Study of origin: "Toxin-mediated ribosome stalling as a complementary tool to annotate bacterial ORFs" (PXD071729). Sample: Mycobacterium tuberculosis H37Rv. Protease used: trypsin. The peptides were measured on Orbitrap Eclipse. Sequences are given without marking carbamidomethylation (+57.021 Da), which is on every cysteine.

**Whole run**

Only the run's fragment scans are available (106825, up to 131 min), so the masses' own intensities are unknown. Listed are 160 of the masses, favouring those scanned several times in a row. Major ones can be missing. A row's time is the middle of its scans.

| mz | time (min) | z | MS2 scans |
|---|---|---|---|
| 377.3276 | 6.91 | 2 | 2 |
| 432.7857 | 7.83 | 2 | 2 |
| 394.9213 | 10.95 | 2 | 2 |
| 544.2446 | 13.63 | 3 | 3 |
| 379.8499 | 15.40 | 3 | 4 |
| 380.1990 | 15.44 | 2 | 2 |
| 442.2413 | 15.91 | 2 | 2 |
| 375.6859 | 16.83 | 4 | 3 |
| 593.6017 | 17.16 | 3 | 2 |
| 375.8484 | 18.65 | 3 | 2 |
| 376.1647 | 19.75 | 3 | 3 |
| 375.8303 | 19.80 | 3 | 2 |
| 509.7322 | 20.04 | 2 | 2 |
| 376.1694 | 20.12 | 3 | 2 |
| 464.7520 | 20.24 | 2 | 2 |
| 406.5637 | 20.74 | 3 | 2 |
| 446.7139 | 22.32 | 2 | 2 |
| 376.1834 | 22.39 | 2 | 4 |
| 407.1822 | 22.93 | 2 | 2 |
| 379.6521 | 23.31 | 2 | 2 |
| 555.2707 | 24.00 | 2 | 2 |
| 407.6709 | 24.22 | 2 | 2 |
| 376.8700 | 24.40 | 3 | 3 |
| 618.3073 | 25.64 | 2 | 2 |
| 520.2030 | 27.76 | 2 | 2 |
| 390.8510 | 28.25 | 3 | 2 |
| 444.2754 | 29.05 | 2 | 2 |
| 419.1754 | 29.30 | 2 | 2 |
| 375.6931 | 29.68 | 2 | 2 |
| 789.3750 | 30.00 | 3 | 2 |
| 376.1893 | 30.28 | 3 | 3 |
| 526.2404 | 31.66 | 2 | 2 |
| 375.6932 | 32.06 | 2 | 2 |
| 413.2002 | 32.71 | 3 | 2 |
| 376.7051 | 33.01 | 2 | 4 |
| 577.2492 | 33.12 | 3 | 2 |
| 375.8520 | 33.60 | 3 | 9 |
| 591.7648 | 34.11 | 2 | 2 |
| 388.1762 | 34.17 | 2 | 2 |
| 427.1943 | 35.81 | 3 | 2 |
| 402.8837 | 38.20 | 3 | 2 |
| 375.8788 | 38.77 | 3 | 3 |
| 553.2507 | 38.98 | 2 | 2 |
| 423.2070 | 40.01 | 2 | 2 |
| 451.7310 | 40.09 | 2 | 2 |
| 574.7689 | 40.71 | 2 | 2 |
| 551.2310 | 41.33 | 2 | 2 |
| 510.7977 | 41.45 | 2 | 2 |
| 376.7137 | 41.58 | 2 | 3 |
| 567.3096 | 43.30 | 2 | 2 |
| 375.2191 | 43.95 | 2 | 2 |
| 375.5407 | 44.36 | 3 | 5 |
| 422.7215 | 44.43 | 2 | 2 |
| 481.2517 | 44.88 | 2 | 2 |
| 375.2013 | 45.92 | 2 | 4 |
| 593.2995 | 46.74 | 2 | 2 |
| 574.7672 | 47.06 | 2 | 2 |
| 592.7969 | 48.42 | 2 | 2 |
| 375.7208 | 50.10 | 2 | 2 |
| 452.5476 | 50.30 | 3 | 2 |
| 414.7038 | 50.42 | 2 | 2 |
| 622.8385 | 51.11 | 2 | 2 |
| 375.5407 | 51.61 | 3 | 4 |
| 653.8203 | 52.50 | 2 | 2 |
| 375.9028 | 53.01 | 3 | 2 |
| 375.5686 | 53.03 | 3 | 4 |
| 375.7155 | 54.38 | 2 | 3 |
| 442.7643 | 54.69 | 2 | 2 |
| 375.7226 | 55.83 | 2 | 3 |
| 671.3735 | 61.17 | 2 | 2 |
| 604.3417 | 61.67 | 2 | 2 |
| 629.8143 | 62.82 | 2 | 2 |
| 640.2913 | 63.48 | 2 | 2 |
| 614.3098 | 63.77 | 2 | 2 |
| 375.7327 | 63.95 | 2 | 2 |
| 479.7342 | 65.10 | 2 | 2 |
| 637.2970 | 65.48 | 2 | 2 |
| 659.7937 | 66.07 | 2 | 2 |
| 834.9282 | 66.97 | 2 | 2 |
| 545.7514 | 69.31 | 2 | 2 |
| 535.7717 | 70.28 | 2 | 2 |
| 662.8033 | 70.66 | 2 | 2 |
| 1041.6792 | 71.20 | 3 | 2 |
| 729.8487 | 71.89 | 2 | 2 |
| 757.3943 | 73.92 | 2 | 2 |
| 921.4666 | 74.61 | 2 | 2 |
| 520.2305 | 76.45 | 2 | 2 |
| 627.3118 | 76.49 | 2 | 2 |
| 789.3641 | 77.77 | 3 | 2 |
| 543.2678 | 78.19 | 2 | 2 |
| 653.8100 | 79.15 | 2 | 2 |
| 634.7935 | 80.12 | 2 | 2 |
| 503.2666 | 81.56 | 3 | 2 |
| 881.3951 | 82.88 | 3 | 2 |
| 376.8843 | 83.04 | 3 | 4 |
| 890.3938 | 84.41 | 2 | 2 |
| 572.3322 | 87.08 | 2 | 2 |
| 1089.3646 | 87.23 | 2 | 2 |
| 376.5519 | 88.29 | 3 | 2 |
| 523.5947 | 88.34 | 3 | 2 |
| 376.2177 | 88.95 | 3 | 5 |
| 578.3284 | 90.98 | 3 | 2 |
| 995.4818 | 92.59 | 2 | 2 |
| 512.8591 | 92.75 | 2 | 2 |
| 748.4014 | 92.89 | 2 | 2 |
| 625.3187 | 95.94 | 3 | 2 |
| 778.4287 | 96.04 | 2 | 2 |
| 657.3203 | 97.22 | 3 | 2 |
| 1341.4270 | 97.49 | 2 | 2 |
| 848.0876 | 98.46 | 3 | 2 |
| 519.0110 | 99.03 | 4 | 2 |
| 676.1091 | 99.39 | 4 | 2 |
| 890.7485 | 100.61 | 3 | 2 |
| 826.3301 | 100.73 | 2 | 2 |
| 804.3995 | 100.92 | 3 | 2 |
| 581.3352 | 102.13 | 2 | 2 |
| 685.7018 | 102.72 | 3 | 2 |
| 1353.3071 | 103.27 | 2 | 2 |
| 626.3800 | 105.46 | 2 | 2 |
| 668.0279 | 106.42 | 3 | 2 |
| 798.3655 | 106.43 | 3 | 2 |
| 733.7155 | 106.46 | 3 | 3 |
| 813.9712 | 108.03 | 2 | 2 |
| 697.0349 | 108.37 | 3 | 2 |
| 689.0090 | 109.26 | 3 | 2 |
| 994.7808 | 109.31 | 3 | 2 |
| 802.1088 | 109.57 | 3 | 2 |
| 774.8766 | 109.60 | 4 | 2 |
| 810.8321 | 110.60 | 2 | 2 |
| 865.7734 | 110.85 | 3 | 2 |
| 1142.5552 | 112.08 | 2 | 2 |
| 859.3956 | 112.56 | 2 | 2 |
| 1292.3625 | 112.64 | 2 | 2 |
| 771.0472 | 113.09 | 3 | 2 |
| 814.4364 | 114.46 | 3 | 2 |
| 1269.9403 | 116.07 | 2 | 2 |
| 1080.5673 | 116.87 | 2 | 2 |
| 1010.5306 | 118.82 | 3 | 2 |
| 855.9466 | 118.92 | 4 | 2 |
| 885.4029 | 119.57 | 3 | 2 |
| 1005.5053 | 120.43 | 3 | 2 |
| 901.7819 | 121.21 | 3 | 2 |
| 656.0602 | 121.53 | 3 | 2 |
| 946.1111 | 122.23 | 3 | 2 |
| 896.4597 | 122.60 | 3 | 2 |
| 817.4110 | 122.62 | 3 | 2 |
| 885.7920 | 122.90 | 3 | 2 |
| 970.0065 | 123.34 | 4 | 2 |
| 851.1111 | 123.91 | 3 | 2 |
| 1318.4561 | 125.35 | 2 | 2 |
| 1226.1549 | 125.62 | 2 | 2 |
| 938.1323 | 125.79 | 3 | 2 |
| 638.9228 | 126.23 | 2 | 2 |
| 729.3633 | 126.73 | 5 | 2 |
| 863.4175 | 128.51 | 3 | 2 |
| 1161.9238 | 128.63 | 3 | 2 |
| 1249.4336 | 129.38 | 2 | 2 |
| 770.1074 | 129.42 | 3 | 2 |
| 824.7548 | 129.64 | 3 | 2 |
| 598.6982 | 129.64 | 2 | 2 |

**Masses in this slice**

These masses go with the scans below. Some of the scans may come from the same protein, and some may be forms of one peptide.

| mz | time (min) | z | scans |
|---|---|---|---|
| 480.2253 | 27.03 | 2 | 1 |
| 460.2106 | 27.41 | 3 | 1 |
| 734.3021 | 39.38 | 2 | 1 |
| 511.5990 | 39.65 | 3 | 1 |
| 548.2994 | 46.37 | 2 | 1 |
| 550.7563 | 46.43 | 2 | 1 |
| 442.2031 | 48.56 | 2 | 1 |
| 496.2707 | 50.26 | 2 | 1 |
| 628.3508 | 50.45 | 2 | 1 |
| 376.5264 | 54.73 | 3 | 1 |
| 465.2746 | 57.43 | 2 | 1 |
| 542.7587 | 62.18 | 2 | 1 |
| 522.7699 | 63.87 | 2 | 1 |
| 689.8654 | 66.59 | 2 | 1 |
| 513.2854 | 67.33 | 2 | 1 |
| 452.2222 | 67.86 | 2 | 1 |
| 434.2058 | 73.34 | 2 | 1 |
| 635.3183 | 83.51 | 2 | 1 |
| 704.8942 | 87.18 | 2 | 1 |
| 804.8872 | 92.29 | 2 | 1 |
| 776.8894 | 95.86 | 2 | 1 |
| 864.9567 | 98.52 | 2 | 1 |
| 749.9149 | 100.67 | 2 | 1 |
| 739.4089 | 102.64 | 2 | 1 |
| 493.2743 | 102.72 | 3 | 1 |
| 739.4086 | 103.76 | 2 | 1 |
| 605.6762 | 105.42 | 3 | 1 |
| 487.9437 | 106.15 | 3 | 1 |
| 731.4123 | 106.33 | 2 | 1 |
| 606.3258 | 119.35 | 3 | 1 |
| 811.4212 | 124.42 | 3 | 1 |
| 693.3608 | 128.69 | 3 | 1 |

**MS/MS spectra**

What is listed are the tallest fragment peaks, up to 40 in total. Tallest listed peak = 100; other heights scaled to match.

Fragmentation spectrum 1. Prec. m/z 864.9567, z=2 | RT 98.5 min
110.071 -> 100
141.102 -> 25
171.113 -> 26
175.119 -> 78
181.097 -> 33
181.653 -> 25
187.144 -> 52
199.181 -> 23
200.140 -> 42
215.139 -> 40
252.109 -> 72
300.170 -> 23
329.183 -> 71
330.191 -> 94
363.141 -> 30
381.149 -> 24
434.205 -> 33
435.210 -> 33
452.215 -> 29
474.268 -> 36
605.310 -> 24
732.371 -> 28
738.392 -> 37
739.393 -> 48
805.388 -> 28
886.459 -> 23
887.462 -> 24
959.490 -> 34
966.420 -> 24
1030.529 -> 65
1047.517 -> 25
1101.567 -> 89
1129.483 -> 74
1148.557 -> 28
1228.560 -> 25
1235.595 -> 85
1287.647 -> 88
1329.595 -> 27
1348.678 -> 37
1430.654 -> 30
Sequence: TLNIWAANLEANKDR
Confidence: confident, 99%
Other possibilities: nothing close
Annotation: y1 +R 175.119; y6 732.371; y8 +NL 959.490; y9 +A 1030.529; y10 +A 1101.567; y11 +W 1287.647; b2 +TL 215.139; b3 +N 329.183; a2 187.144
Probably co-isolated: HNELSTLEAEMAVER/2 at m/z 864.92, with b2 252.109; y4 474.268; y5 605.310; y7 805.388; y9 1047.517; y10 1148.557; y11 1235.595; y12 1348.678

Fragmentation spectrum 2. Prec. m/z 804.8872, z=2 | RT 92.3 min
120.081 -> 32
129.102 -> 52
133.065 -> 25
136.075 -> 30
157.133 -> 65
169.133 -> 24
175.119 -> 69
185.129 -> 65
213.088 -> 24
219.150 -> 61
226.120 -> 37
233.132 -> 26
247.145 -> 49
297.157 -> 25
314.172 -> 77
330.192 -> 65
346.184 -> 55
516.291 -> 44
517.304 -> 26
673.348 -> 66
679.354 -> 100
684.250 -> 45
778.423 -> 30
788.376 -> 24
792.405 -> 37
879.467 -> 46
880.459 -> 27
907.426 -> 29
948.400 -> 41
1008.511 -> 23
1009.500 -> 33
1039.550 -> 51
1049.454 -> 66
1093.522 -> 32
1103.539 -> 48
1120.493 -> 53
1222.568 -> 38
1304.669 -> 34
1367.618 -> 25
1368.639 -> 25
Sequence: LQGWDEFTDKVDR
Confidence: fairly confident, 90%
Other possibilities: nothing close
Annotation: y1 +R 175.119; y4 +KVD 517.304; y7 +FTD 880.459; y8 +E 1009.500; y11 +GWD 1367.618; Imm-F 120.081
Probably co-isolated: GVSSCATCDGFFFR/2 at m/z 805.84, with y5 673.348; y6 788.376; y7 948.400; y8 1049.454; y9 1120.493

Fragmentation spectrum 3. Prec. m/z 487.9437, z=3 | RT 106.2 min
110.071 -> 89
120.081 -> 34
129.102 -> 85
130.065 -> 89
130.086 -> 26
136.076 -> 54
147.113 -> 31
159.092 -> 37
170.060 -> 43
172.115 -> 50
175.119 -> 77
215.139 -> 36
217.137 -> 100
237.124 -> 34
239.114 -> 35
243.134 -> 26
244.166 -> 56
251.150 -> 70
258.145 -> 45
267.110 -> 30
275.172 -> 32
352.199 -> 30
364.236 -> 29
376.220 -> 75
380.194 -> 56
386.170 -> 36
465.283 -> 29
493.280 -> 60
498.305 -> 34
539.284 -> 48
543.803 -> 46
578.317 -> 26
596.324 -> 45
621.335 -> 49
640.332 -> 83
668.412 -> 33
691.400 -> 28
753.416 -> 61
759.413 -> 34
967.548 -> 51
Sequence: MLLHTILTYTQK
Confidence: confident, 99%
Other possibilities: nothing close
Annotation: y1 +K 147.113; y2 +Q 275.172; y3 +T 376.220; y4 +Y 539.284; y5 +T 640.332; y6 +L 753.416; y8 +TI 967.548; b5 596.324; b9 2+ 543.803; y1-H2O 129.102; y1-NH3 130.086; y2-NH3 258.145; b5-H2O 578.317; b6-H2O 691.400; a2 217.137; internal TI 215.139; internal HT 239.114; internal LH 251.150; internal LHT 352.199; internal LLH 364.236; internal LLHT 465.283; Imm-H 110.071; Imm-Y 136.076

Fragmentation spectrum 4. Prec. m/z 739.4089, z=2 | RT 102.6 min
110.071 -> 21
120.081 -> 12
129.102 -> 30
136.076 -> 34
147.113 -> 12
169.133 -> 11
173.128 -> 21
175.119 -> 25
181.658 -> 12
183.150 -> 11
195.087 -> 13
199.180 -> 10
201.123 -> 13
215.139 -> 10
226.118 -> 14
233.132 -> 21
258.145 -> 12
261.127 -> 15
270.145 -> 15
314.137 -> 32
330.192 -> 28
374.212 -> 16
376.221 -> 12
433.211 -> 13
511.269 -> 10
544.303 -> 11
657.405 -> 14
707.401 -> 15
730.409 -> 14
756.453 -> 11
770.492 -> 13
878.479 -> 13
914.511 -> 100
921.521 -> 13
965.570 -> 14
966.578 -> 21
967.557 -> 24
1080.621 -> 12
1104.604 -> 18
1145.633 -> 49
Compared with scan 3, the neutral mass is about 15.99 Da heavier. The peaks in common include scan 3's y1, y3 and y8.
Sequence: M(+15.99)LLHTILTYTQK
Confidence: fairly confident, 90%
Other possibilities: nothing close
Annotation: y1 +K 147.113; y3 +TQ 376.221; y8 967.557; y9 +H 1104.604; b2 +M(+15.99)L 261.127; b3 +L 374.212; b4 +H 511.269; y1-H2O 129.102; y2-NH3 258.145; b6-H2O 707.401; b8-H2O 921.521; a2 233.132; parent-H2O 2+ 730.409; Imm-H 110.071; Imm-Y 136.076

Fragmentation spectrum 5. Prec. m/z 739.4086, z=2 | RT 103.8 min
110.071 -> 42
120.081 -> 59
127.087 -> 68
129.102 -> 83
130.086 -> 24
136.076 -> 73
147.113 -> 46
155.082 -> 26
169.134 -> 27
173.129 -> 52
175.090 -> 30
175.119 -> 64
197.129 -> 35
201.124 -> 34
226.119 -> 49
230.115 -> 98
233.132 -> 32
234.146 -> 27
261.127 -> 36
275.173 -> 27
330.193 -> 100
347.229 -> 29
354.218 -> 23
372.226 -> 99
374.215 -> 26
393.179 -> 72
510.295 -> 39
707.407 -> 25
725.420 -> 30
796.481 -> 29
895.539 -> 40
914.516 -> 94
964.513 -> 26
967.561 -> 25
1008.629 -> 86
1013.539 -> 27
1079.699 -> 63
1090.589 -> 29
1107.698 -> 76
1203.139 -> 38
The same precursor as scan 4. The peaks in common include that scan's b2, b3, y1 and y8.
Sequence: M(+15.99)LLHTILTYTQK
Confidence: fairly confident, 90%
Other possibilities: nothing close
Annotation: y1 +K 147.113; y2 +Q 275.173; y8 967.561; b2 +M(+15.99)L 261.127; b3 +L 374.215; y1-H2O 129.102; y1-NH3 130.086; b2-CH4SO 197.129; a2 233.132; parent-CH4SO 2+ 707.407; Imm-H 110.071; Imm-Y 136.076

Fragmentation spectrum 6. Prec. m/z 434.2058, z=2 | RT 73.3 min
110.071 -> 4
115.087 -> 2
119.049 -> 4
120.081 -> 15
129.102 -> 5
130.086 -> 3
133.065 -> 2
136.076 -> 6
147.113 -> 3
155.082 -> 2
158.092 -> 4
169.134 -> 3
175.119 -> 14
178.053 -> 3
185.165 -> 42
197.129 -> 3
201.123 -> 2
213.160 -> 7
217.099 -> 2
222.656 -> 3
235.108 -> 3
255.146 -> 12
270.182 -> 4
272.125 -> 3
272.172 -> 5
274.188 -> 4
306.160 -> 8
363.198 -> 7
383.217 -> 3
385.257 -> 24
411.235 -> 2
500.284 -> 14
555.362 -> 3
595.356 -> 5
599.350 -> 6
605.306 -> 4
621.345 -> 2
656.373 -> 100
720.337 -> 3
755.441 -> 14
Sequence: FDIADMR
Confidence: fairly confident, 90%
Other possibilities: nothing close
Annotation: y1 +R 175.119; y2 +M 306.160; y5 +IAD 605.306; y6 +D 720.337; y1-NH3 158.092; a2 235.108; Imm-F 120.081
Probably co-isolated: LVGVDLPR/2 at m/z 434.77, with b2 213.160; b3 270.182; y2 272.172; y3 385.257; y4 500.284; y5 599.350; y6 656.373; y7 755.441

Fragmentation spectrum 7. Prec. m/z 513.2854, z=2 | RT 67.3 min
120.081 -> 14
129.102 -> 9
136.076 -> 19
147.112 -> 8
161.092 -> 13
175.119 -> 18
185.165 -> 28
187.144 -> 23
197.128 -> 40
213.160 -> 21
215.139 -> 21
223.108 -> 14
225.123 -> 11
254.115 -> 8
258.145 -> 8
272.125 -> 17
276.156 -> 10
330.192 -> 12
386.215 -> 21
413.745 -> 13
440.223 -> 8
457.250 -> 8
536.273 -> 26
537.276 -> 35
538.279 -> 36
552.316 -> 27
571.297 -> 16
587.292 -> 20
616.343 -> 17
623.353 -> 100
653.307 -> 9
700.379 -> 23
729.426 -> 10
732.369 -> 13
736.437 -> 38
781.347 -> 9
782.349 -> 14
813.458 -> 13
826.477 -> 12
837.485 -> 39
Sequence: TSTIATYLR
Confidence: confident, 99%
Other possibilities: nothing close
Annotation: y1 +R 175.119; y4 +TYL 552.316; y5 +A 623.353; y6 +I 736.437; y7 +T 837.485; b3-H2O 272.125; a2 161.092; Imm-Y 136.076
Probably co-isolated: VLILGSGPNR/2 at m/z 513.31, with b2 213.160; y3 386.215; y6 587.292; y7 700.379; y8 813.458

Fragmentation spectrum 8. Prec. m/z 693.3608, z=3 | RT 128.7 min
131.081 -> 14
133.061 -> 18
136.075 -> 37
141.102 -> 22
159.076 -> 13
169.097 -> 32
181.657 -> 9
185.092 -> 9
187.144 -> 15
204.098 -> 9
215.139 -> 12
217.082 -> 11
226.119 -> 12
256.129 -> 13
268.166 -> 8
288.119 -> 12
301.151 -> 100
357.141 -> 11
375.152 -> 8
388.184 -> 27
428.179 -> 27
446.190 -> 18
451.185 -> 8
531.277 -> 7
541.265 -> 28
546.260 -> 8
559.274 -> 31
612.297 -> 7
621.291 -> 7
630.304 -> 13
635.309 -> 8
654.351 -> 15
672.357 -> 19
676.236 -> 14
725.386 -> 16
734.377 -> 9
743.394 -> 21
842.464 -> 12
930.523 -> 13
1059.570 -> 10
Sequence: SATDALIAVSEYALATLSPAGG
Confidence: confident, 99%
Other possibilities: nothing close
Annotation: y2 +GG 133.061; y3 +A 204.098; y4 +P 301.151; y5 +S 388.184; b2 +SA 159.076; b4 +TD 375.152; b5 +A 446.190; b6 +L 559.274; b7 +I 672.357; b8 +A 743.394; b9 +V 842.464; b4-H2O 357.141; b5-H2O 428.179; b6-H2O 541.265; b7-H2O 654.351; b8-H2O 725.386; a2 131.081; a6 531.277; internal PA-CO 141.102; internal PA 169.097; internal SP 185.092; internal TL-CO 187.144; internal TL 215.139; internal TD 217.082; internal PAG 226.119; internal SPA 256.129; internal ATD 288.119; internal SEYA 451.185; Imm-Y 136.075

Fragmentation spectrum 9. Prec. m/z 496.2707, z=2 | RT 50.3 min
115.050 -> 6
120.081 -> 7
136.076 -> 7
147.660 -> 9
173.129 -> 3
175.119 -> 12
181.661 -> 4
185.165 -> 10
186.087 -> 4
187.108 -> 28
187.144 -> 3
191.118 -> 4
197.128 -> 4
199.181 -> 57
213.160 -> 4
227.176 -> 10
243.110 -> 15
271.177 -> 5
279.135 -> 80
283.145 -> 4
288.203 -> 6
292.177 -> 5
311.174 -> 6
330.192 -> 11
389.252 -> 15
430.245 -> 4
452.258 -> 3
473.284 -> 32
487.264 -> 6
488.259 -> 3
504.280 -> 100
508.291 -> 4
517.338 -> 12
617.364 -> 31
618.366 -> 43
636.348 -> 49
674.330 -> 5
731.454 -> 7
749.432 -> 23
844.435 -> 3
Sequence: GGQLYGQLR
Confidence: confident, 99%
Other possibilities: nothing close
Annotation: y1 +R 175.119; y2 +L 288.203; y4 +GQ 473.284; y5 +Y 636.348; y6 +L 749.432; b2 +GG 115.050; b3 +Q 243.110; y2-NH3 271.177; parent-H2O 2+ 487.264; Imm-Y 136.076

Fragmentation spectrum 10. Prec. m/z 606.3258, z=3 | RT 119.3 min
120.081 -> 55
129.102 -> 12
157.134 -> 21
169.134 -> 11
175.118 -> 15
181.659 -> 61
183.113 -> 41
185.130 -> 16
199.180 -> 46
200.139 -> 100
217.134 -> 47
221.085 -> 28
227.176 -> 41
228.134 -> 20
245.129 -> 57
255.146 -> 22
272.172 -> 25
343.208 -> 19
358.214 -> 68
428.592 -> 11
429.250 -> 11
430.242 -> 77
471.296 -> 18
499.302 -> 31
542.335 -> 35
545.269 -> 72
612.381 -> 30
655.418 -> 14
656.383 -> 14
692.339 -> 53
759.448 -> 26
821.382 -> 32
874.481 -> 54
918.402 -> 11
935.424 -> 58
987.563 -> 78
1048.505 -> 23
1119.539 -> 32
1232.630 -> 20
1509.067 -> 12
Sequence: NLPFLIAINEFDSAPR
Confidence: confident, 99%
Other possibilities: nothing close
Annotation: y1 +R 175.118; y2 +P 272.172; y3 +A 343.208; y4 +S 430.242; y5 +D 545.269; y6 +F 692.339; y7 +E 821.382; y8 +N 935.424; y9 +I 1048.505; y10 +A 1119.539; y11 +I 1232.630; b2 +NL 228.134; y2-NH3 255.146; y8-NH3 918.402; a2 200.139; internal IA-CO 157.134; internal IA 185.130; internal LI-CO 199.180; internal PF-CO 217.134; internal LI 227.176; internal PF 245.129; internal LPF 358.214; internal LPFL 471.296; internal PFLIA 542.335; internal PFLIAI 655.418; Imm-F 120.081

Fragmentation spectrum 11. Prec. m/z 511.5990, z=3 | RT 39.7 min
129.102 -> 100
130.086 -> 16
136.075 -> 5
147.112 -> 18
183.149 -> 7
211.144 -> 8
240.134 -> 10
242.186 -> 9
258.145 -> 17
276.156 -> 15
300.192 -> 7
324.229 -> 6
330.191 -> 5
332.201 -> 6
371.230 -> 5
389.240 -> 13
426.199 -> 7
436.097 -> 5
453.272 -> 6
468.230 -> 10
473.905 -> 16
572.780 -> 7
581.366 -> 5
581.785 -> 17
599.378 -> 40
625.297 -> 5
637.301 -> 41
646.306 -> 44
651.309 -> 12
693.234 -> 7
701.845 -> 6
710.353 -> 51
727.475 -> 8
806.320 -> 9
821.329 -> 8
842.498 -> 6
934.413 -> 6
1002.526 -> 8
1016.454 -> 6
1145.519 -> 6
Sequence: LKECCDKPLLEK
Confidence: confident, 99%
Other possibilities: nothing close
Annotation: y1 +K 147.112; y2 +E 276.156; y3 +L 389.240; y5 +PL 599.378; y5 2+ 300.192; y6 +K 727.475; y7 +D 842.498; y8 +C 1002.526; y9 2+ +C 581.785; y10 2+ +E 646.306; y11 2+ +K 710.353; y11 3+ 473.905; b2 +LK 242.186; b3 +E 371.230; b6 +CCD 806.320; b7 +K 934.413; b9 2+ +PL 572.780; y1-H2O 129.102; y1-NH3 130.086; y2-H2O 258.145; y5-H2O 581.366; y10-H2O 2+ 637.301; y11-NH3 2+ 701.845; internal PL-CO 183.149; internal PL 211.144; internal PLL 324.229; internal CCD 436.097; internal PLLE 453.272

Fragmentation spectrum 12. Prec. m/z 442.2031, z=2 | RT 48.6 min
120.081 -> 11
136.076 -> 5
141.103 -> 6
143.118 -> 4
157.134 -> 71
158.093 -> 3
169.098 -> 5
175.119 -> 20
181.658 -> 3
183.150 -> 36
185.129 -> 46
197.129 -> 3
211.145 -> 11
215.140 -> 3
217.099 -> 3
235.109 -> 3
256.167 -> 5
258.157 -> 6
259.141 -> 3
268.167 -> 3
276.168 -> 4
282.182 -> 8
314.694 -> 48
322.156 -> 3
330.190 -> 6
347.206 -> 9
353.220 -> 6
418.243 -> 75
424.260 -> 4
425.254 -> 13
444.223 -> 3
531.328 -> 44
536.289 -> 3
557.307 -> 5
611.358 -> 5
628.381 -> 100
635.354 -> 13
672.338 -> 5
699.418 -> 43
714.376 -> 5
Sequence: FDIADM(+15.99)R
Confidence: fairly confident, 90%
Other possibilities: nothing close
Annotation: y1 +R 175.119; y2 +M(+15.99) 322.156; y1-NH3 158.093; y2-CH4SO 258.157; y4-CH4SO 444.223; y5-CH4SO 557.307; a2 235.109; Imm-F 120.081

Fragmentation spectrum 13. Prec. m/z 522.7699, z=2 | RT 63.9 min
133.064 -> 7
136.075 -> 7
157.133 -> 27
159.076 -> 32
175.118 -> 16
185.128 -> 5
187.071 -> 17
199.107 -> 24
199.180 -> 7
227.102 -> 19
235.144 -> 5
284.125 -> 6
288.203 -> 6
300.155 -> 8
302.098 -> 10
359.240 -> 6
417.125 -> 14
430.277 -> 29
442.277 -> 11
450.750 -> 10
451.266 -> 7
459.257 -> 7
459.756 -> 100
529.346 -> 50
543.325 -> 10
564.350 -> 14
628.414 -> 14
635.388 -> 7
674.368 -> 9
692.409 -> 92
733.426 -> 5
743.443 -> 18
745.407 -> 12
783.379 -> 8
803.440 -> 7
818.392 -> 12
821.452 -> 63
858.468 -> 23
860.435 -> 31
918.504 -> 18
Sequence: DADDVVAAIR
Confidence: confident, 99%
Other possibilities: nothing close
Annotation: y1 +R 175.118; y2 +I 288.203; y3 +A 359.240; y4 +A 430.277; y5 +V 529.346; y6 +V 628.414; y7 +D 743.443; y8 +D 858.468; b2 +DA 187.071; b3 +D 302.098; b4 +D 417.125; a2 159.076
Probably co-isolated: AIDAMTPIGR/2 at m/z 522.78, with b2 185.128; b3 300.155; y4 442.277; y5 543.325; y6 674.368; y7 745.407; y8 860.435

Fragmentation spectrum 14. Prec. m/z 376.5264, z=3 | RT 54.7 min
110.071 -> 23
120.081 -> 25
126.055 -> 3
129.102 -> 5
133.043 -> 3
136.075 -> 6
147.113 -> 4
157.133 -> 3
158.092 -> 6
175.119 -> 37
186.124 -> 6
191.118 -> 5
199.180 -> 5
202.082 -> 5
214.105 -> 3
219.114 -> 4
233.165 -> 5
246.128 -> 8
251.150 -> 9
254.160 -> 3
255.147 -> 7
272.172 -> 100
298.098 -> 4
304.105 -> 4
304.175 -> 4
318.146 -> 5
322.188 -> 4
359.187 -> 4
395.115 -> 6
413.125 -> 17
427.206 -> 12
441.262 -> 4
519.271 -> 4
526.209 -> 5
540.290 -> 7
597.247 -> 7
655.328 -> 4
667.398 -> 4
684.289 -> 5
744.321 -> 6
Sequence: CLSNLIHDR
Confidence: fairly confident, 90%
Other possibilities: nothing close
Annotation: y1 +R 175.119; y3 +HD 427.206; y3 2+ 214.105; y4 +I 540.290; y1-NH3 158.092; a1 133.043; a2 246.128; Imm-H 110.071

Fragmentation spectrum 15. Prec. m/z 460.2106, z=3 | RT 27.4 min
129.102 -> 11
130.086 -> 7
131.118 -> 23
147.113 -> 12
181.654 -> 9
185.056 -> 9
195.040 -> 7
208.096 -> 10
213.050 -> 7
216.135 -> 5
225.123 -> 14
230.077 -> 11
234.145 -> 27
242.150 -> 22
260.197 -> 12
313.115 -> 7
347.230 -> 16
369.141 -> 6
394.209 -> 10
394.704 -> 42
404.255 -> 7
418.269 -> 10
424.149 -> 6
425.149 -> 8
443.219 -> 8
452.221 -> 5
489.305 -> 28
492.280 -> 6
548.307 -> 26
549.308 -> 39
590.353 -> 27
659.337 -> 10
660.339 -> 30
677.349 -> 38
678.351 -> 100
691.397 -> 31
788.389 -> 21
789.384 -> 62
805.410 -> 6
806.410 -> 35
Sequence: EDMTLEEAQNAK
Confidence: fairly confident, 90%
Other possibilities: nothing close
Annotation: y1 +K 147.113; y6 660.339; y7 +E 789.384; y1-H2O 129.102; y1-NH3 130.086; y4-NH3 443.219
Probably co-isolated: DNTTAASLK/2 at m/z 460.74, with b2 230.077; y2 260.197; y3 347.230; y4 418.269; y5 489.305; y6 590.353; y7 691.397

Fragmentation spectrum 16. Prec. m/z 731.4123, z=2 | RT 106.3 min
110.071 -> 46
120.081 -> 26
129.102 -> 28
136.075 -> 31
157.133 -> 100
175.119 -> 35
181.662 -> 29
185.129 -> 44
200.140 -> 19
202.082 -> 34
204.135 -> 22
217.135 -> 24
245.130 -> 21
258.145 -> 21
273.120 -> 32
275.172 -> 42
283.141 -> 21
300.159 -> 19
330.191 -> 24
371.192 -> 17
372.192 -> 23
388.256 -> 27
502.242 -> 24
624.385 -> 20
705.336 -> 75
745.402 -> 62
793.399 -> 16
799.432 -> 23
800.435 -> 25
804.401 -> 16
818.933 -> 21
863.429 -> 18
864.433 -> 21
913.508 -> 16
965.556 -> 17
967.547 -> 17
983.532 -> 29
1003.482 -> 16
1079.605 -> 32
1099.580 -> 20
Against scan 5, the neutral mass is about 15.99 Da lighter. The peaks in common include scan 5's y2 and y8. Moved by the same mass: scan 5's b2 to 245.130.
Sequence: MLLHTILTYTQK
Confidence: fairly confident, 90%
Other possibilities: nothing close
Annotation: y2 +QK 275.172; y8 967.547; b2 +ML 245.130; y1-H2O 129.102; y2-NH3 258.145; a2 217.135; Imm-H 110.071; Imm-Y 136.075
Probably co-isolated: AINSAVFPGQQGGPLMHVIAGK/3 at m/z 731.39, with b2 185.129; y2 204.135; y4 388.256; y6 624.385; b8 800.435; y9 965.556; y11 1079.605

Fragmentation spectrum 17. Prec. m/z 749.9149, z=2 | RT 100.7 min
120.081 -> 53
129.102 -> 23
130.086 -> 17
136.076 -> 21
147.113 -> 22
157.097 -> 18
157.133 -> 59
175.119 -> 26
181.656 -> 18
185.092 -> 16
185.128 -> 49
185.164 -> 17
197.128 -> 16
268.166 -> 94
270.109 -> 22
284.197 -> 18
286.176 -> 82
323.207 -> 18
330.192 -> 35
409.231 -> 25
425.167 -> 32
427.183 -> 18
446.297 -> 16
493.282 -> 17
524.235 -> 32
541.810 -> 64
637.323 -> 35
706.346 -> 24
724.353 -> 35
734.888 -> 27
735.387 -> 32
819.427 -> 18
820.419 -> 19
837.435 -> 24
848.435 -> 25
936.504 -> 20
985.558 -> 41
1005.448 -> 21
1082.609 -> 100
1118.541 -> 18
Sequence: ALTMPPDDVISIVK
Confidence: fairly confident, 90%
Other possibilities: nothing close
Annotation: y1 +K 147.113; y4 +SIV 446.297; y9 985.558; y9 2+ 493.282; y10 +P 1082.609; y10 2+ 541.810; b2 +AL 185.128; b3 +T 286.176; y1-H2O 129.102; y1-NH3 130.086; b3-H2O 268.166; a2 157.133; internal PPDD 425.167; internal PDDV 427.183; internal PPDDV 524.235; internal PPDDVI 637.323

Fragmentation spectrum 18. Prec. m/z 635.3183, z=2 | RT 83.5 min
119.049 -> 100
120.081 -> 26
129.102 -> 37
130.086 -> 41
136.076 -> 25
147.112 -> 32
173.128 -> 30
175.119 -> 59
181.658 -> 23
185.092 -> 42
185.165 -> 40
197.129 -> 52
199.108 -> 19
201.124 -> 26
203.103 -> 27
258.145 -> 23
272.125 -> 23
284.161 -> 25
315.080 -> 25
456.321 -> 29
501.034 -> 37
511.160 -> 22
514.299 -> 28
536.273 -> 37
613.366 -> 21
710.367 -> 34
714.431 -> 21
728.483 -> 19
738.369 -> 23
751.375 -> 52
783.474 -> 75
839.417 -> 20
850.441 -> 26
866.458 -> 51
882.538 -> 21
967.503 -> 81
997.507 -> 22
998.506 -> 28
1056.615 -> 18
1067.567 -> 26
Sequence: DGVFVGYQLDR at M+1
Confidence: leaning, 80%
Other possibilities: anything else (doubtful, 20%)
Annotation: y1 +R 175.119; y6 751.375; y7 +V 850.441; y8 +F 997.507; b3 +DGV 272.125; Imm-F 120.081; Imm-Y 136.076; y8 13C 998.506

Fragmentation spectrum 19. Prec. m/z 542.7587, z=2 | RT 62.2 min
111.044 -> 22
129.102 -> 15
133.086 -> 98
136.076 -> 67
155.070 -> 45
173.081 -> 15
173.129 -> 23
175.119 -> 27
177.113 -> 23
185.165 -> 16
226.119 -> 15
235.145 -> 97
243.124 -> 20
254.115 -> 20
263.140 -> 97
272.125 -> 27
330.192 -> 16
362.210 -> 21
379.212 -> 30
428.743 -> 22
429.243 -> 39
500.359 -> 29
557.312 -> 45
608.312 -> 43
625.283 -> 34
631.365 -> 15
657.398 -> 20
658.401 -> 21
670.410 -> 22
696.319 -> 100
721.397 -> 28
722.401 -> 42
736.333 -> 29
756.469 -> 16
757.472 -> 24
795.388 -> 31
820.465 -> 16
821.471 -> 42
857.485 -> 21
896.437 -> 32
Sequence: STTVAMDFGR
Confidence: confident, 99%
Other possibilities: nothing close
Annotation: y1 +R 175.119; y3 +FG 379.212; y5 +MD 625.283; y6 +A 696.319; y7 +V 795.388; y8 +T 896.437; b3-H2O 272.125
Probably co-isolated: VYVIGVGM(+15.99)TK/2 at m/z 541.80, with b2 263.140; b3 362.210; y6 608.312; y7 721.397; y8 820.465

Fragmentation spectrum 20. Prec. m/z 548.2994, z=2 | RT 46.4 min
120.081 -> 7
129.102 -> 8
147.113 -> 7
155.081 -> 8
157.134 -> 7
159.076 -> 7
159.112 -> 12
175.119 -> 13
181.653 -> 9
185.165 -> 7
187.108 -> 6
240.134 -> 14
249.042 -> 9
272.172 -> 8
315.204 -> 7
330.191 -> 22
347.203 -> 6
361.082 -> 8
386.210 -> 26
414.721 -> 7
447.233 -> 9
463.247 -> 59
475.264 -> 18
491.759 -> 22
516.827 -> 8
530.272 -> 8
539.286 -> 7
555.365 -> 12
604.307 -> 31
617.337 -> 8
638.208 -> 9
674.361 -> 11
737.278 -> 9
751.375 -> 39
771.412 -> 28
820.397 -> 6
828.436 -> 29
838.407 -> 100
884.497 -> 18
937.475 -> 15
Sequence: LGPGPGGLASNR
Confidence: confident, 99%
Other possibilities: nothing close
Annotation: y1 +R 175.119; y4 +ASN 447.233; y6 +GL 617.337; y7 +G 674.361; y8 +P 771.412; y8 2+ 386.210; y9 +G 828.436; y9 2+ 414.721; y10 2+ +P 463.247; y11 2+ +G 491.759
Probably co-isolated: ASVSFEQATR/2 at m/z 548.28, with b2 159.076; y3 347.203; y4 475.264; y5 604.307; y6 751.375; y7 838.407; y8 937.475

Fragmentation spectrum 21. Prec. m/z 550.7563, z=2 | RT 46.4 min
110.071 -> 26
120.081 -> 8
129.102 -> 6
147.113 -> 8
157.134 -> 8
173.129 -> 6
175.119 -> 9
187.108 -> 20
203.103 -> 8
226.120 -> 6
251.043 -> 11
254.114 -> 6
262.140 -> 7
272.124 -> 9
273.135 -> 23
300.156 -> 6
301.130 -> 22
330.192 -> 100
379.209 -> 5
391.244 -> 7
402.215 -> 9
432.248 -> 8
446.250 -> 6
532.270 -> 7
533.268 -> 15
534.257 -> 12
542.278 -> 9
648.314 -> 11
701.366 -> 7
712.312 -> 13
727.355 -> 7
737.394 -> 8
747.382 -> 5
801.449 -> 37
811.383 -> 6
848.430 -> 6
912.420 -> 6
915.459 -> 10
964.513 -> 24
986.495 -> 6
Compared with scan 19, this peptide measures about 16.00 Da heavier. Shared peaks include that scan's y1 and y3. Moved by the same mass: that scan's y6 to 712.312, y7 to 811.383, y8 to 912.420.
Sequence: STTVAM(+15.99)DFGR
Confidence: fairly confident, 90%
Other possibilities: nothing close
Annotation: y1 +R 175.119; y3 +FG 379.209; y6 +AM(+15.99)D 712.312; y7 +V 811.383; y8 +T 912.420; y6-CH4SO 648.314; y7-CH4SO 747.382; y8-CH4SO 848.430; b3-H2O 272.124; a3 262.140; Imm-F 120.081
Probably co-isolated: HYGALQGLDK/2 at m/z 551.29, with y1 147.113; b2 301.130; y4 432.248; b7 727.355; y8 801.449; y9 964.513

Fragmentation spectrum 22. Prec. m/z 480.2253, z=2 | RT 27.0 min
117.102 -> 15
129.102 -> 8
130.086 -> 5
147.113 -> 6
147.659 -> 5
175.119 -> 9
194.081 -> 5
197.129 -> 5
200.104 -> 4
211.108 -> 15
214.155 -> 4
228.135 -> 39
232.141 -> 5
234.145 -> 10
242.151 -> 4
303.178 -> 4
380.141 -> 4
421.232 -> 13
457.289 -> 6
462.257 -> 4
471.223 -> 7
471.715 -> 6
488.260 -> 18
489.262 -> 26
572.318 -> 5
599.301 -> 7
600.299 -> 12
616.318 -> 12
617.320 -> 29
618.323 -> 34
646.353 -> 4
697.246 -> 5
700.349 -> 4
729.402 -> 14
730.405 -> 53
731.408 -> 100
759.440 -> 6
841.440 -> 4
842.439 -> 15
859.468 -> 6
Sequence: QMHEMGVK
Confidence: fairly confident, 90%
Other possibilities: nothing close
Annotation: y1 +K 147.113; y6 700.349; y1-H2O 129.102; y1-NH3 130.086; b3-NH3 380.141; b6-NH3 697.246; parent-H2O 2+ 471.223; parent-NH3 2+ 471.715
Probably co-isolated: VQIQGQAGR/2 at m/z 478.77, with y1 175.119; b2 228.135; y2 232.141; y3 303.178; y5 488.260; y6 616.318; y7 729.402

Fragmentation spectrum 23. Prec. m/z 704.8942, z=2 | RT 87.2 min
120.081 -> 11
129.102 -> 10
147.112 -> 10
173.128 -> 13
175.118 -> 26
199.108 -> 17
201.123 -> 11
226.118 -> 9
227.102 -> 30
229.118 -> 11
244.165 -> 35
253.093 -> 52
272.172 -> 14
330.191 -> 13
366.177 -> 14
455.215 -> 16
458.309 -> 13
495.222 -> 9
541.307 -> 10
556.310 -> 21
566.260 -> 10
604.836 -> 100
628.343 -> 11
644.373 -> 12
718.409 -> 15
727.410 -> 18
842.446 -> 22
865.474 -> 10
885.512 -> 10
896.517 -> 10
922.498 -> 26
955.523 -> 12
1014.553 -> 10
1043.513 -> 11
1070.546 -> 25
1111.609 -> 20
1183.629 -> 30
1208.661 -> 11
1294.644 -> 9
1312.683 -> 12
Sequence: TVPPEQIADLAVR
Confidence: confident, 99%
Other possibilities: nothing close
Annotation: y1 +R 175.118; y4 +LAV 458.309; y6 +AD 644.373; y8 +QI 885.512; y9 +E 1014.553; y10 +P 1111.609; y10 2+ 556.310; y11 +P 1208.661; y11 2+ 604.836; b2 +TV 201.123; a2 173.128
Probably co-isolated: DHIEAIANWDPK/2 at m/z 704.85, with y1 147.112; y2 244.165; b2 253.093; b3 366.177; b4 495.222; b5 566.260; y9 1043.513

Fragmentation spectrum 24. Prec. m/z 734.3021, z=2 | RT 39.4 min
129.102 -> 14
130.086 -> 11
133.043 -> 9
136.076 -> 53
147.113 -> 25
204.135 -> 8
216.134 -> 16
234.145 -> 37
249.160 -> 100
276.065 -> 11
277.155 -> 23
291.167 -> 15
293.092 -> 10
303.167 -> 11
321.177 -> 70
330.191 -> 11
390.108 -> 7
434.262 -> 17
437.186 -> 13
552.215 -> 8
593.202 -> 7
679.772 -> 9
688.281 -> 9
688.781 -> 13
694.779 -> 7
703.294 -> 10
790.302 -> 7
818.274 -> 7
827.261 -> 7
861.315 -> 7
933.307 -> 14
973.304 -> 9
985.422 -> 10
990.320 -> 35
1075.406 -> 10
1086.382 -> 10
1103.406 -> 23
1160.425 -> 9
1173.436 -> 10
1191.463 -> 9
Sequence: YICDNQDTISSK, carrying an aluminium ion in place of three protons (+23.958 Da) at an undetermined site
Confidence: fairly confident, 90%
Other possibilities: nothing close
Annotation: y1 +K 147.113; y2 +S 234.145; y3 +S 321.177; y4 +I 434.262; y10 1191.463; b2 +YI 277.155; b3 +C 437.186; b4 +D 552.215; b7 +NQD(+23.96) 933.307; y1-H2O 129.102; y1-NH3 130.086; y2-H2O 216.134; y3-H2O 303.167; y10-H2O 1173.436; a2 249.160; internal CD 276.065; internal CDN 390.108; Imm-C(cam) 133.043; Imm-Y 136.076

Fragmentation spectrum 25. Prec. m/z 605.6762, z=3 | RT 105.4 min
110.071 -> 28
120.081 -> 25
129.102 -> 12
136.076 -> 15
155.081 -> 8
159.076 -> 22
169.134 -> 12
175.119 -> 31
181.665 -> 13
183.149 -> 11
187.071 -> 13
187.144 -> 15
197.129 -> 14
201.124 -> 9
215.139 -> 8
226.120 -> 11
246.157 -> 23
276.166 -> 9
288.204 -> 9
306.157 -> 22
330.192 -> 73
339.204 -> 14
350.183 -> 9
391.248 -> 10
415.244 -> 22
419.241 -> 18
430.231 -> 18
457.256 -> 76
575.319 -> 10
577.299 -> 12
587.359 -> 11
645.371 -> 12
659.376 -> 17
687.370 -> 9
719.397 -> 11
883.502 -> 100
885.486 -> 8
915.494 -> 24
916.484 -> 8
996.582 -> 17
Sequence: DALTLPAHIPVINVDAR
Confidence: fairly confident, 90%
Other possibilities: nothing close
Annotation: y1 +R 175.119; y2 +A 246.157; y8 883.502; y9 +I 996.582; b2 +DA 187.071; a2 159.076; internal PAH 306.157; internal LPAH 419.241; Imm-H 110.071

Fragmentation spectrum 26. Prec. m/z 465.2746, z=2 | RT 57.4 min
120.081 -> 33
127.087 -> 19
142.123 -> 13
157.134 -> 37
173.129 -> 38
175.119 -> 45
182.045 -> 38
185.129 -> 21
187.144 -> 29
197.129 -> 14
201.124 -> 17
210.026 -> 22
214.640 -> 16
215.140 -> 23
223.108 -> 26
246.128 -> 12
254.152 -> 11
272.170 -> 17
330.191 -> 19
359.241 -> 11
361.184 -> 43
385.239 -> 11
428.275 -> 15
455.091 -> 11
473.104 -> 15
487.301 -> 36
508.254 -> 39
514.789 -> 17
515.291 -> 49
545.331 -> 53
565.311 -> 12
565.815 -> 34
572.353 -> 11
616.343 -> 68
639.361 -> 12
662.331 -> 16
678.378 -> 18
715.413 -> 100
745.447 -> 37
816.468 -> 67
Sequence: LTVEQAIR
Confidence: confident, 99%
Other possibilities: nothing close
Annotation: y1 +R 175.119; y3 +AI 359.241; y4 +Q 487.301; y5 +E 616.343; y6 +V 715.413; y7 +T 816.468; b2 +LT 215.140; b2-H2O 197.129; a2 187.144

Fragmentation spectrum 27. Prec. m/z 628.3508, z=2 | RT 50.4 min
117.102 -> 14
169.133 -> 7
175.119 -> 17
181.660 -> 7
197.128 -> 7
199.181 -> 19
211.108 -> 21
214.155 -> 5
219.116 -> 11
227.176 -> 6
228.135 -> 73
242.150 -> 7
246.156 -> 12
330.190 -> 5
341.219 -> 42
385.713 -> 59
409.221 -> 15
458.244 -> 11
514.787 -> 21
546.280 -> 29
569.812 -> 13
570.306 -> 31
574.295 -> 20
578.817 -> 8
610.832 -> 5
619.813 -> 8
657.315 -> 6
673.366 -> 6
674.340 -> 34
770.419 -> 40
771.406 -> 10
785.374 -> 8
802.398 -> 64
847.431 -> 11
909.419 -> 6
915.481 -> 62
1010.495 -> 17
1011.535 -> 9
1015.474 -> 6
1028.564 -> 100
Sequence: VQLLQQHYAR
Confidence: confident, 99%
Other possibilities: nothing close
Annotation: y1 +R 175.119; y2 +A 246.156; y3 +Y 409.221; y4 +H 546.280; y5 +Q 674.340; y6 +Q 802.398; y7 +L 915.481; y7 2+ 458.244; y8 +L 1028.564; y8 2+ 514.787; y9 2+ +Q 578.817; b2 +VQ 228.135; b3 +L 341.219; y5-NH3 657.315; y6-NH3 785.374; y8-NH3 1011.535; y9-NH3 2+ 570.306; b2-NH3 211.108; internal LL-CO 199.181; internal QL-CO 214.155; internal LL 227.176; internal QL 242.150

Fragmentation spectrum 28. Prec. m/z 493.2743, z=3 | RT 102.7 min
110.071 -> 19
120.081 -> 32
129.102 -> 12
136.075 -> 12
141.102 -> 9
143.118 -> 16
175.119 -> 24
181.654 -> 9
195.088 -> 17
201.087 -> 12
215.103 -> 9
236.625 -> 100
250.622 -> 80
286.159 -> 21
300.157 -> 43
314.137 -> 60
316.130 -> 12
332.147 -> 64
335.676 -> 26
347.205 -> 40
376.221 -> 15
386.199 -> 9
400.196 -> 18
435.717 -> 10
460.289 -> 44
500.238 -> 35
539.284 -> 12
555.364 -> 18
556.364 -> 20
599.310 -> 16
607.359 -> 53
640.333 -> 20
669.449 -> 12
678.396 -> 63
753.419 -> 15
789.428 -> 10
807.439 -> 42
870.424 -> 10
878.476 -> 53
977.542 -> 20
Compared with scan 3, this peptide measures about 15.99 Da heavier. The peaks in common include that scan's y3, y4, y5 and y6.
Sequence: M(+15.99)LLHTILTYTQK
Confidence: fairly confident, 90%
Other possibilities: nothing close
Annotation: y3 +TQK 376.221; y4 +Y 539.284; y5 +T 640.333; y6 +L 753.419; y1-H2O 129.102; Imm-H 110.071; Imm-Y 136.075
Probably co-isolated: HGHPAVAEAFLATR/3 at m/z 492.93, with y1 175.119; b2 195.088; b3 332.147; y3 347.205; y4 460.289; b5 500.238; y5 607.359; y6 678.396; y7 807.439; b9 870.424; y8 878.476; y9 977.542

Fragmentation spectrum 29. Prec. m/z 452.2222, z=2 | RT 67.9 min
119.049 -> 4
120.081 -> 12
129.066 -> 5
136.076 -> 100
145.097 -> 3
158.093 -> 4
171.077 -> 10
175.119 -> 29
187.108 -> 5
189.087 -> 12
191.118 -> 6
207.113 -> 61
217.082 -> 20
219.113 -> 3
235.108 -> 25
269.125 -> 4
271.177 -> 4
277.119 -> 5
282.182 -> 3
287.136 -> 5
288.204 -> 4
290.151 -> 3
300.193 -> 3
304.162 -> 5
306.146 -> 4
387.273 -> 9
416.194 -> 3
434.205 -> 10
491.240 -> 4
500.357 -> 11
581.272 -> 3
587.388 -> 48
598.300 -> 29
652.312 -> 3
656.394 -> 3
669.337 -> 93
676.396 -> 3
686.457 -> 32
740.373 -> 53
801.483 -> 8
Sequence: YAAFFER
Confidence: confident, 99%
Other possibilities: nothing close
Annotation: y1 +R 175.119; y2 +E 304.162; y4 +FF 598.300; y5 +A 669.337; y6 +A 740.373; b2 +YA 235.108; b3 +A 306.146; y1-NH3 158.093; y2-NH3 287.136; y3-NH3 434.205; y4-NH3 581.272; y5-NH3 652.312; a2 207.113; internal AF-CO 191.118; internal AF 219.113; internal FE 277.119; internal AAF 290.151; Imm-F 120.081; Imm-Y 136.076
Probably co-isolated: TDVSLVLR/2 at m/z 451.77, with b2 217.082; y2 288.204; y3 387.273; y4 500.357; y5 587.388; y6 686.457; y7 801.483

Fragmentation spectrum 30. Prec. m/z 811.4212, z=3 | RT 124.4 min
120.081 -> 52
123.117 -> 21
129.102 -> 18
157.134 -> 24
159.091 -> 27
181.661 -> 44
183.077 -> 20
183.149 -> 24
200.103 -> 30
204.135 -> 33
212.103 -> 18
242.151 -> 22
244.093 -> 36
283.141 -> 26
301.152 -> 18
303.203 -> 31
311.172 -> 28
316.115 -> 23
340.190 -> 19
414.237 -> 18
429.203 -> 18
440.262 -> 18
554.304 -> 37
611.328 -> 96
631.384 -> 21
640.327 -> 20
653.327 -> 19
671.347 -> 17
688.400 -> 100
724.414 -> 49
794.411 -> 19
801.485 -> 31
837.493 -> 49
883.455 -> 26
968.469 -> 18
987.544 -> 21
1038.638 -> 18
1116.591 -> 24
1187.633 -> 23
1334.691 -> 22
Sequence: AQTIDAAWQLFAEDAIGSLQVGK
Confidence: confident, 99%
Other possibilities: nothing close
Annotation: y2 +GK 204.135; y3 +V 303.203; y6 +SLQ 631.384; y7 +G 688.400; y8 +I 801.485; y10 +DA 987.544; y11 +E 1116.591; y12 +A 1187.633; y13 +F 1334.691; b2 +AQ 200.103; b3 +T 301.152; b4 +I 414.237; y1-H2O 129.102; b2-NH3 183.077; b3-H2O 283.141; b7-H2O 653.327; internal QL 242.151; internal AED 316.115; Imm-F 120.081; Imm-W 159.091

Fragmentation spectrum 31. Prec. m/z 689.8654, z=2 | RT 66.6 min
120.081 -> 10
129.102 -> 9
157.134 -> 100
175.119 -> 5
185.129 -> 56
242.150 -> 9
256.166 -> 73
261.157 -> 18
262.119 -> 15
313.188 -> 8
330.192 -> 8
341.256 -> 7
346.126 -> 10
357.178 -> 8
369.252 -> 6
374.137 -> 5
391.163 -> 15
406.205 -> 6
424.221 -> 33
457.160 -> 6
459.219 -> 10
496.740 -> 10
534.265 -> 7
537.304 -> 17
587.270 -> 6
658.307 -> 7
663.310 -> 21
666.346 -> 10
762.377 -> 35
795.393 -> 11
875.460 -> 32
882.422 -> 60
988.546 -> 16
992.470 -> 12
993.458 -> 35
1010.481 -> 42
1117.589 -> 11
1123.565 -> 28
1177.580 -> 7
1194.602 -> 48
Sequence: AIALQSEEIYNK
Confidence: confident, 99%
Other possibilities: nothing close
Annotation: y2 +NK 261.157; y3 +Y 424.221; y4 +I 537.304; y5 +E 666.346; y6 +E 795.393; y7 +S 882.422; y8 +Q 1010.481; y9 +L 1123.565; y10 +A 1194.602; b2 +AI 185.129; b3 +A 256.166; b4 +L 369.252; y1-H2O 129.102; y8-H2O 992.470; y8-NH3 993.458; y8-H2O 2+ 496.740; y10-NH3 1177.580; a2 157.134; a4 341.256; internal LQ 242.150; internal ALQ 313.188; internal SEE 346.126
Probably co-isolated: FNELLVEQGSSR/2 at m/z 689.85, with y1 175.119; b2 262.119; b3 391.163; y4 406.205; y5 534.265; y6 663.310; y7 762.377; y8 875.460; y9 988.546; y10 1117.589

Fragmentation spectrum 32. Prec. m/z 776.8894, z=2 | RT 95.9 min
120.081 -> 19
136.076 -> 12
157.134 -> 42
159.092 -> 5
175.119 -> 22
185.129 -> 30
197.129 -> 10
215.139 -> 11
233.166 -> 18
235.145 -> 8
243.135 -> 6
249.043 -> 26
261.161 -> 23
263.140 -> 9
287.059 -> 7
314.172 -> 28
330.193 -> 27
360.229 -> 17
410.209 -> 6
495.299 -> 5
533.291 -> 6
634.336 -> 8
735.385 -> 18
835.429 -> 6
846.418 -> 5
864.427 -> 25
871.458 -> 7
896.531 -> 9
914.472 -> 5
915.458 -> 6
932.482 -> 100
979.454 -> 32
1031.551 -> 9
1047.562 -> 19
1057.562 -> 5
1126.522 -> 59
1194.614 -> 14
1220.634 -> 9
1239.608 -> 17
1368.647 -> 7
Sequence: ALEIFDETTCVVR
Confidence: confident, 99%
Other possibilities: nothing close
Annotation: y1 +R 175.119; y4 +CVV 533.291; y5 +T 634.336; y6 +T 735.385; y7 +E 864.427; y8 +D 979.454; y9 +F 1126.522; y10 +I 1239.608; y11 +E 1368.647; b2 +AL 185.129; b3 +E 314.172; y7-H2O 846.418; a2 157.134; internal LE-CO 215.139; internal LE 243.135; Imm-F 120.081
Probably co-isolated: FLVYVPGASSTGISR/2 at m/z 777.42, with b2 261.161; b3 360.229; y9 835.429; y10 932.482; y11 1031.551; y12 1194.614

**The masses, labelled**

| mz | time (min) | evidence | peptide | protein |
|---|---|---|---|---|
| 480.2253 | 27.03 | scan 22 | QMHEMGVK | umaA |
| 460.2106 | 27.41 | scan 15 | EDMTLEEAQNAK | umaA |
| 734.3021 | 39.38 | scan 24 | YICDNQDTISSK with an aluminium ion in place of three protons (+23.958 Da); the site is not settled | ALB of Bos taurus, a contaminant |
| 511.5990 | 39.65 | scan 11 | LKECCDKPLLEK | ALB of Bos taurus, a contaminant |
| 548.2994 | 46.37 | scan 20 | LGPGPGGLASNR | embA |
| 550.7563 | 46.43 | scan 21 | STTVAM(+15.99)DFGR | Probable ATP/GTP-binding protein (O50391) |
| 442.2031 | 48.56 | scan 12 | FDIADM(+15.99)R | Uncharacterized protein (O53462) |
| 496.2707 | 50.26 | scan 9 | GGQLYGQLR | Conserved protein (P71897) |
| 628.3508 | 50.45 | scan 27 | VQLLQQHYAR | umaA (or a close relative) |
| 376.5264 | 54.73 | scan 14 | CLSNLIHDR | Uncharacterized protein (O53462) |
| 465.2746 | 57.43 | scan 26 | LTVEQAIR | Conserved protein (O06418) |
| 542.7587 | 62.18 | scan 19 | STTVAMDFGR | Probable ATP/GTP-binding protein (O50391) |
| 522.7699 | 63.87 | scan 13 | DADDVVAAIR | Conserved protein (O06418) |
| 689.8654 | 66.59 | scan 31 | AIALQSEEIYNK | umaA |
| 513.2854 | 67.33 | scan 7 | TSTIATYLR | embA |
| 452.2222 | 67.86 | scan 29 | YAAFFER | umaA |
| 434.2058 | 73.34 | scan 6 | FDIADMR | Uncharacterized protein (O53462) |
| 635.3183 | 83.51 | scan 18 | DGVFVGYQLDR at M+1 (uncertain) | Conserved protein (P71897), if the peptide is right |
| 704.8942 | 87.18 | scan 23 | TVPPEQIADLAVR | Conserved protein (O06418) |
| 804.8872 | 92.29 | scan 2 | LQGWDEFTDKVDR | umaA |
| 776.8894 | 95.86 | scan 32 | ALEIFDETTCVVR | nuoF |
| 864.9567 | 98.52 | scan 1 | TLNIWAANLEANKDR | umaA |
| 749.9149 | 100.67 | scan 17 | ALTMPPDDVISIVK | nuoF |
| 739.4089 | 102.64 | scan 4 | M(+15.99)LLHTILTYTQK | umaA |
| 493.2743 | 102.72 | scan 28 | M(+15.99)LLHTILTYTQK | umaA |
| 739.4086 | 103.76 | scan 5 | M(+15.99)LLHTILTYTQK | umaA |
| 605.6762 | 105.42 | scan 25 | DALTLPAHIPVINVDAR | Probable ATP/GTP-binding protein (O50391) |
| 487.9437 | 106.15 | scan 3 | MLLHTILTYTQK | umaA |
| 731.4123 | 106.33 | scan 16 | MLLHTILTYTQK | umaA |
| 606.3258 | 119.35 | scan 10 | NLPFLIAINEFDSAPR | Probable ATP/GTP-binding protein (O50391) |
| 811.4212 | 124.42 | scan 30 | AQTIDAAWQLFAEDAIGSLQVGK | Conserved protein (O06418) |
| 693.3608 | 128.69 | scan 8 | SATDALIAVSEYALATLSPAGG | Probable ATP/GTP-binding protein (O50391) |

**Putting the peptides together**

- Scans 1, 2, 3, 4, 5, 15, 16, 22, 27, 28, 29 and 31: 8 peptides of S-adenosylmethionine-dependent methyltransferase UmaA (umaA, Q6MX39). These scans cover residues 40-51, 119-131, 146-152, 163-182 and 224-260 of its 286 residues. 1 of the peptides could also come from a close relative.
- Scans 6, 12 and 14: 2 peptides of Uncharacterized protein (Rv2016, O53462). These scans cover residues 21-27 and 41-49 of its 191 residues.
- Scans 7 and 20: 2 peptides of Probable arabinosyltransferase A (embA, P9WNL9). These scans cover residues 347-358 and 1039-1047 of its 1094 residues.
- Scans 8, 10, 19, 21 and 25: 4 peptides of Probable ATP/GTP-binding protein (Rv3362c, O50391). These scans cover residues 63-72, 129-144, 152-168 and 172-193 of its 193 residues.
- Scans 11 and 24: 2 peptides of Albumin (ALB, P02769, Bos taurus), a common contaminant. These scans cover residues 286-309 of its 607 residues.
- Scans 13, 23, 26 and 30: 4 peptides of Conserved protein (Rv0552, O06418). These scans cover residues 91-100, 467-497 and 510-522 of its 534 residues.
- Scans 17 and 32: 2 peptides of NADH-quinone oxidoreductase subunit F (nuoF, P9WIV7). These scans cover residues 42-55 and 327-339 of its 445 residues.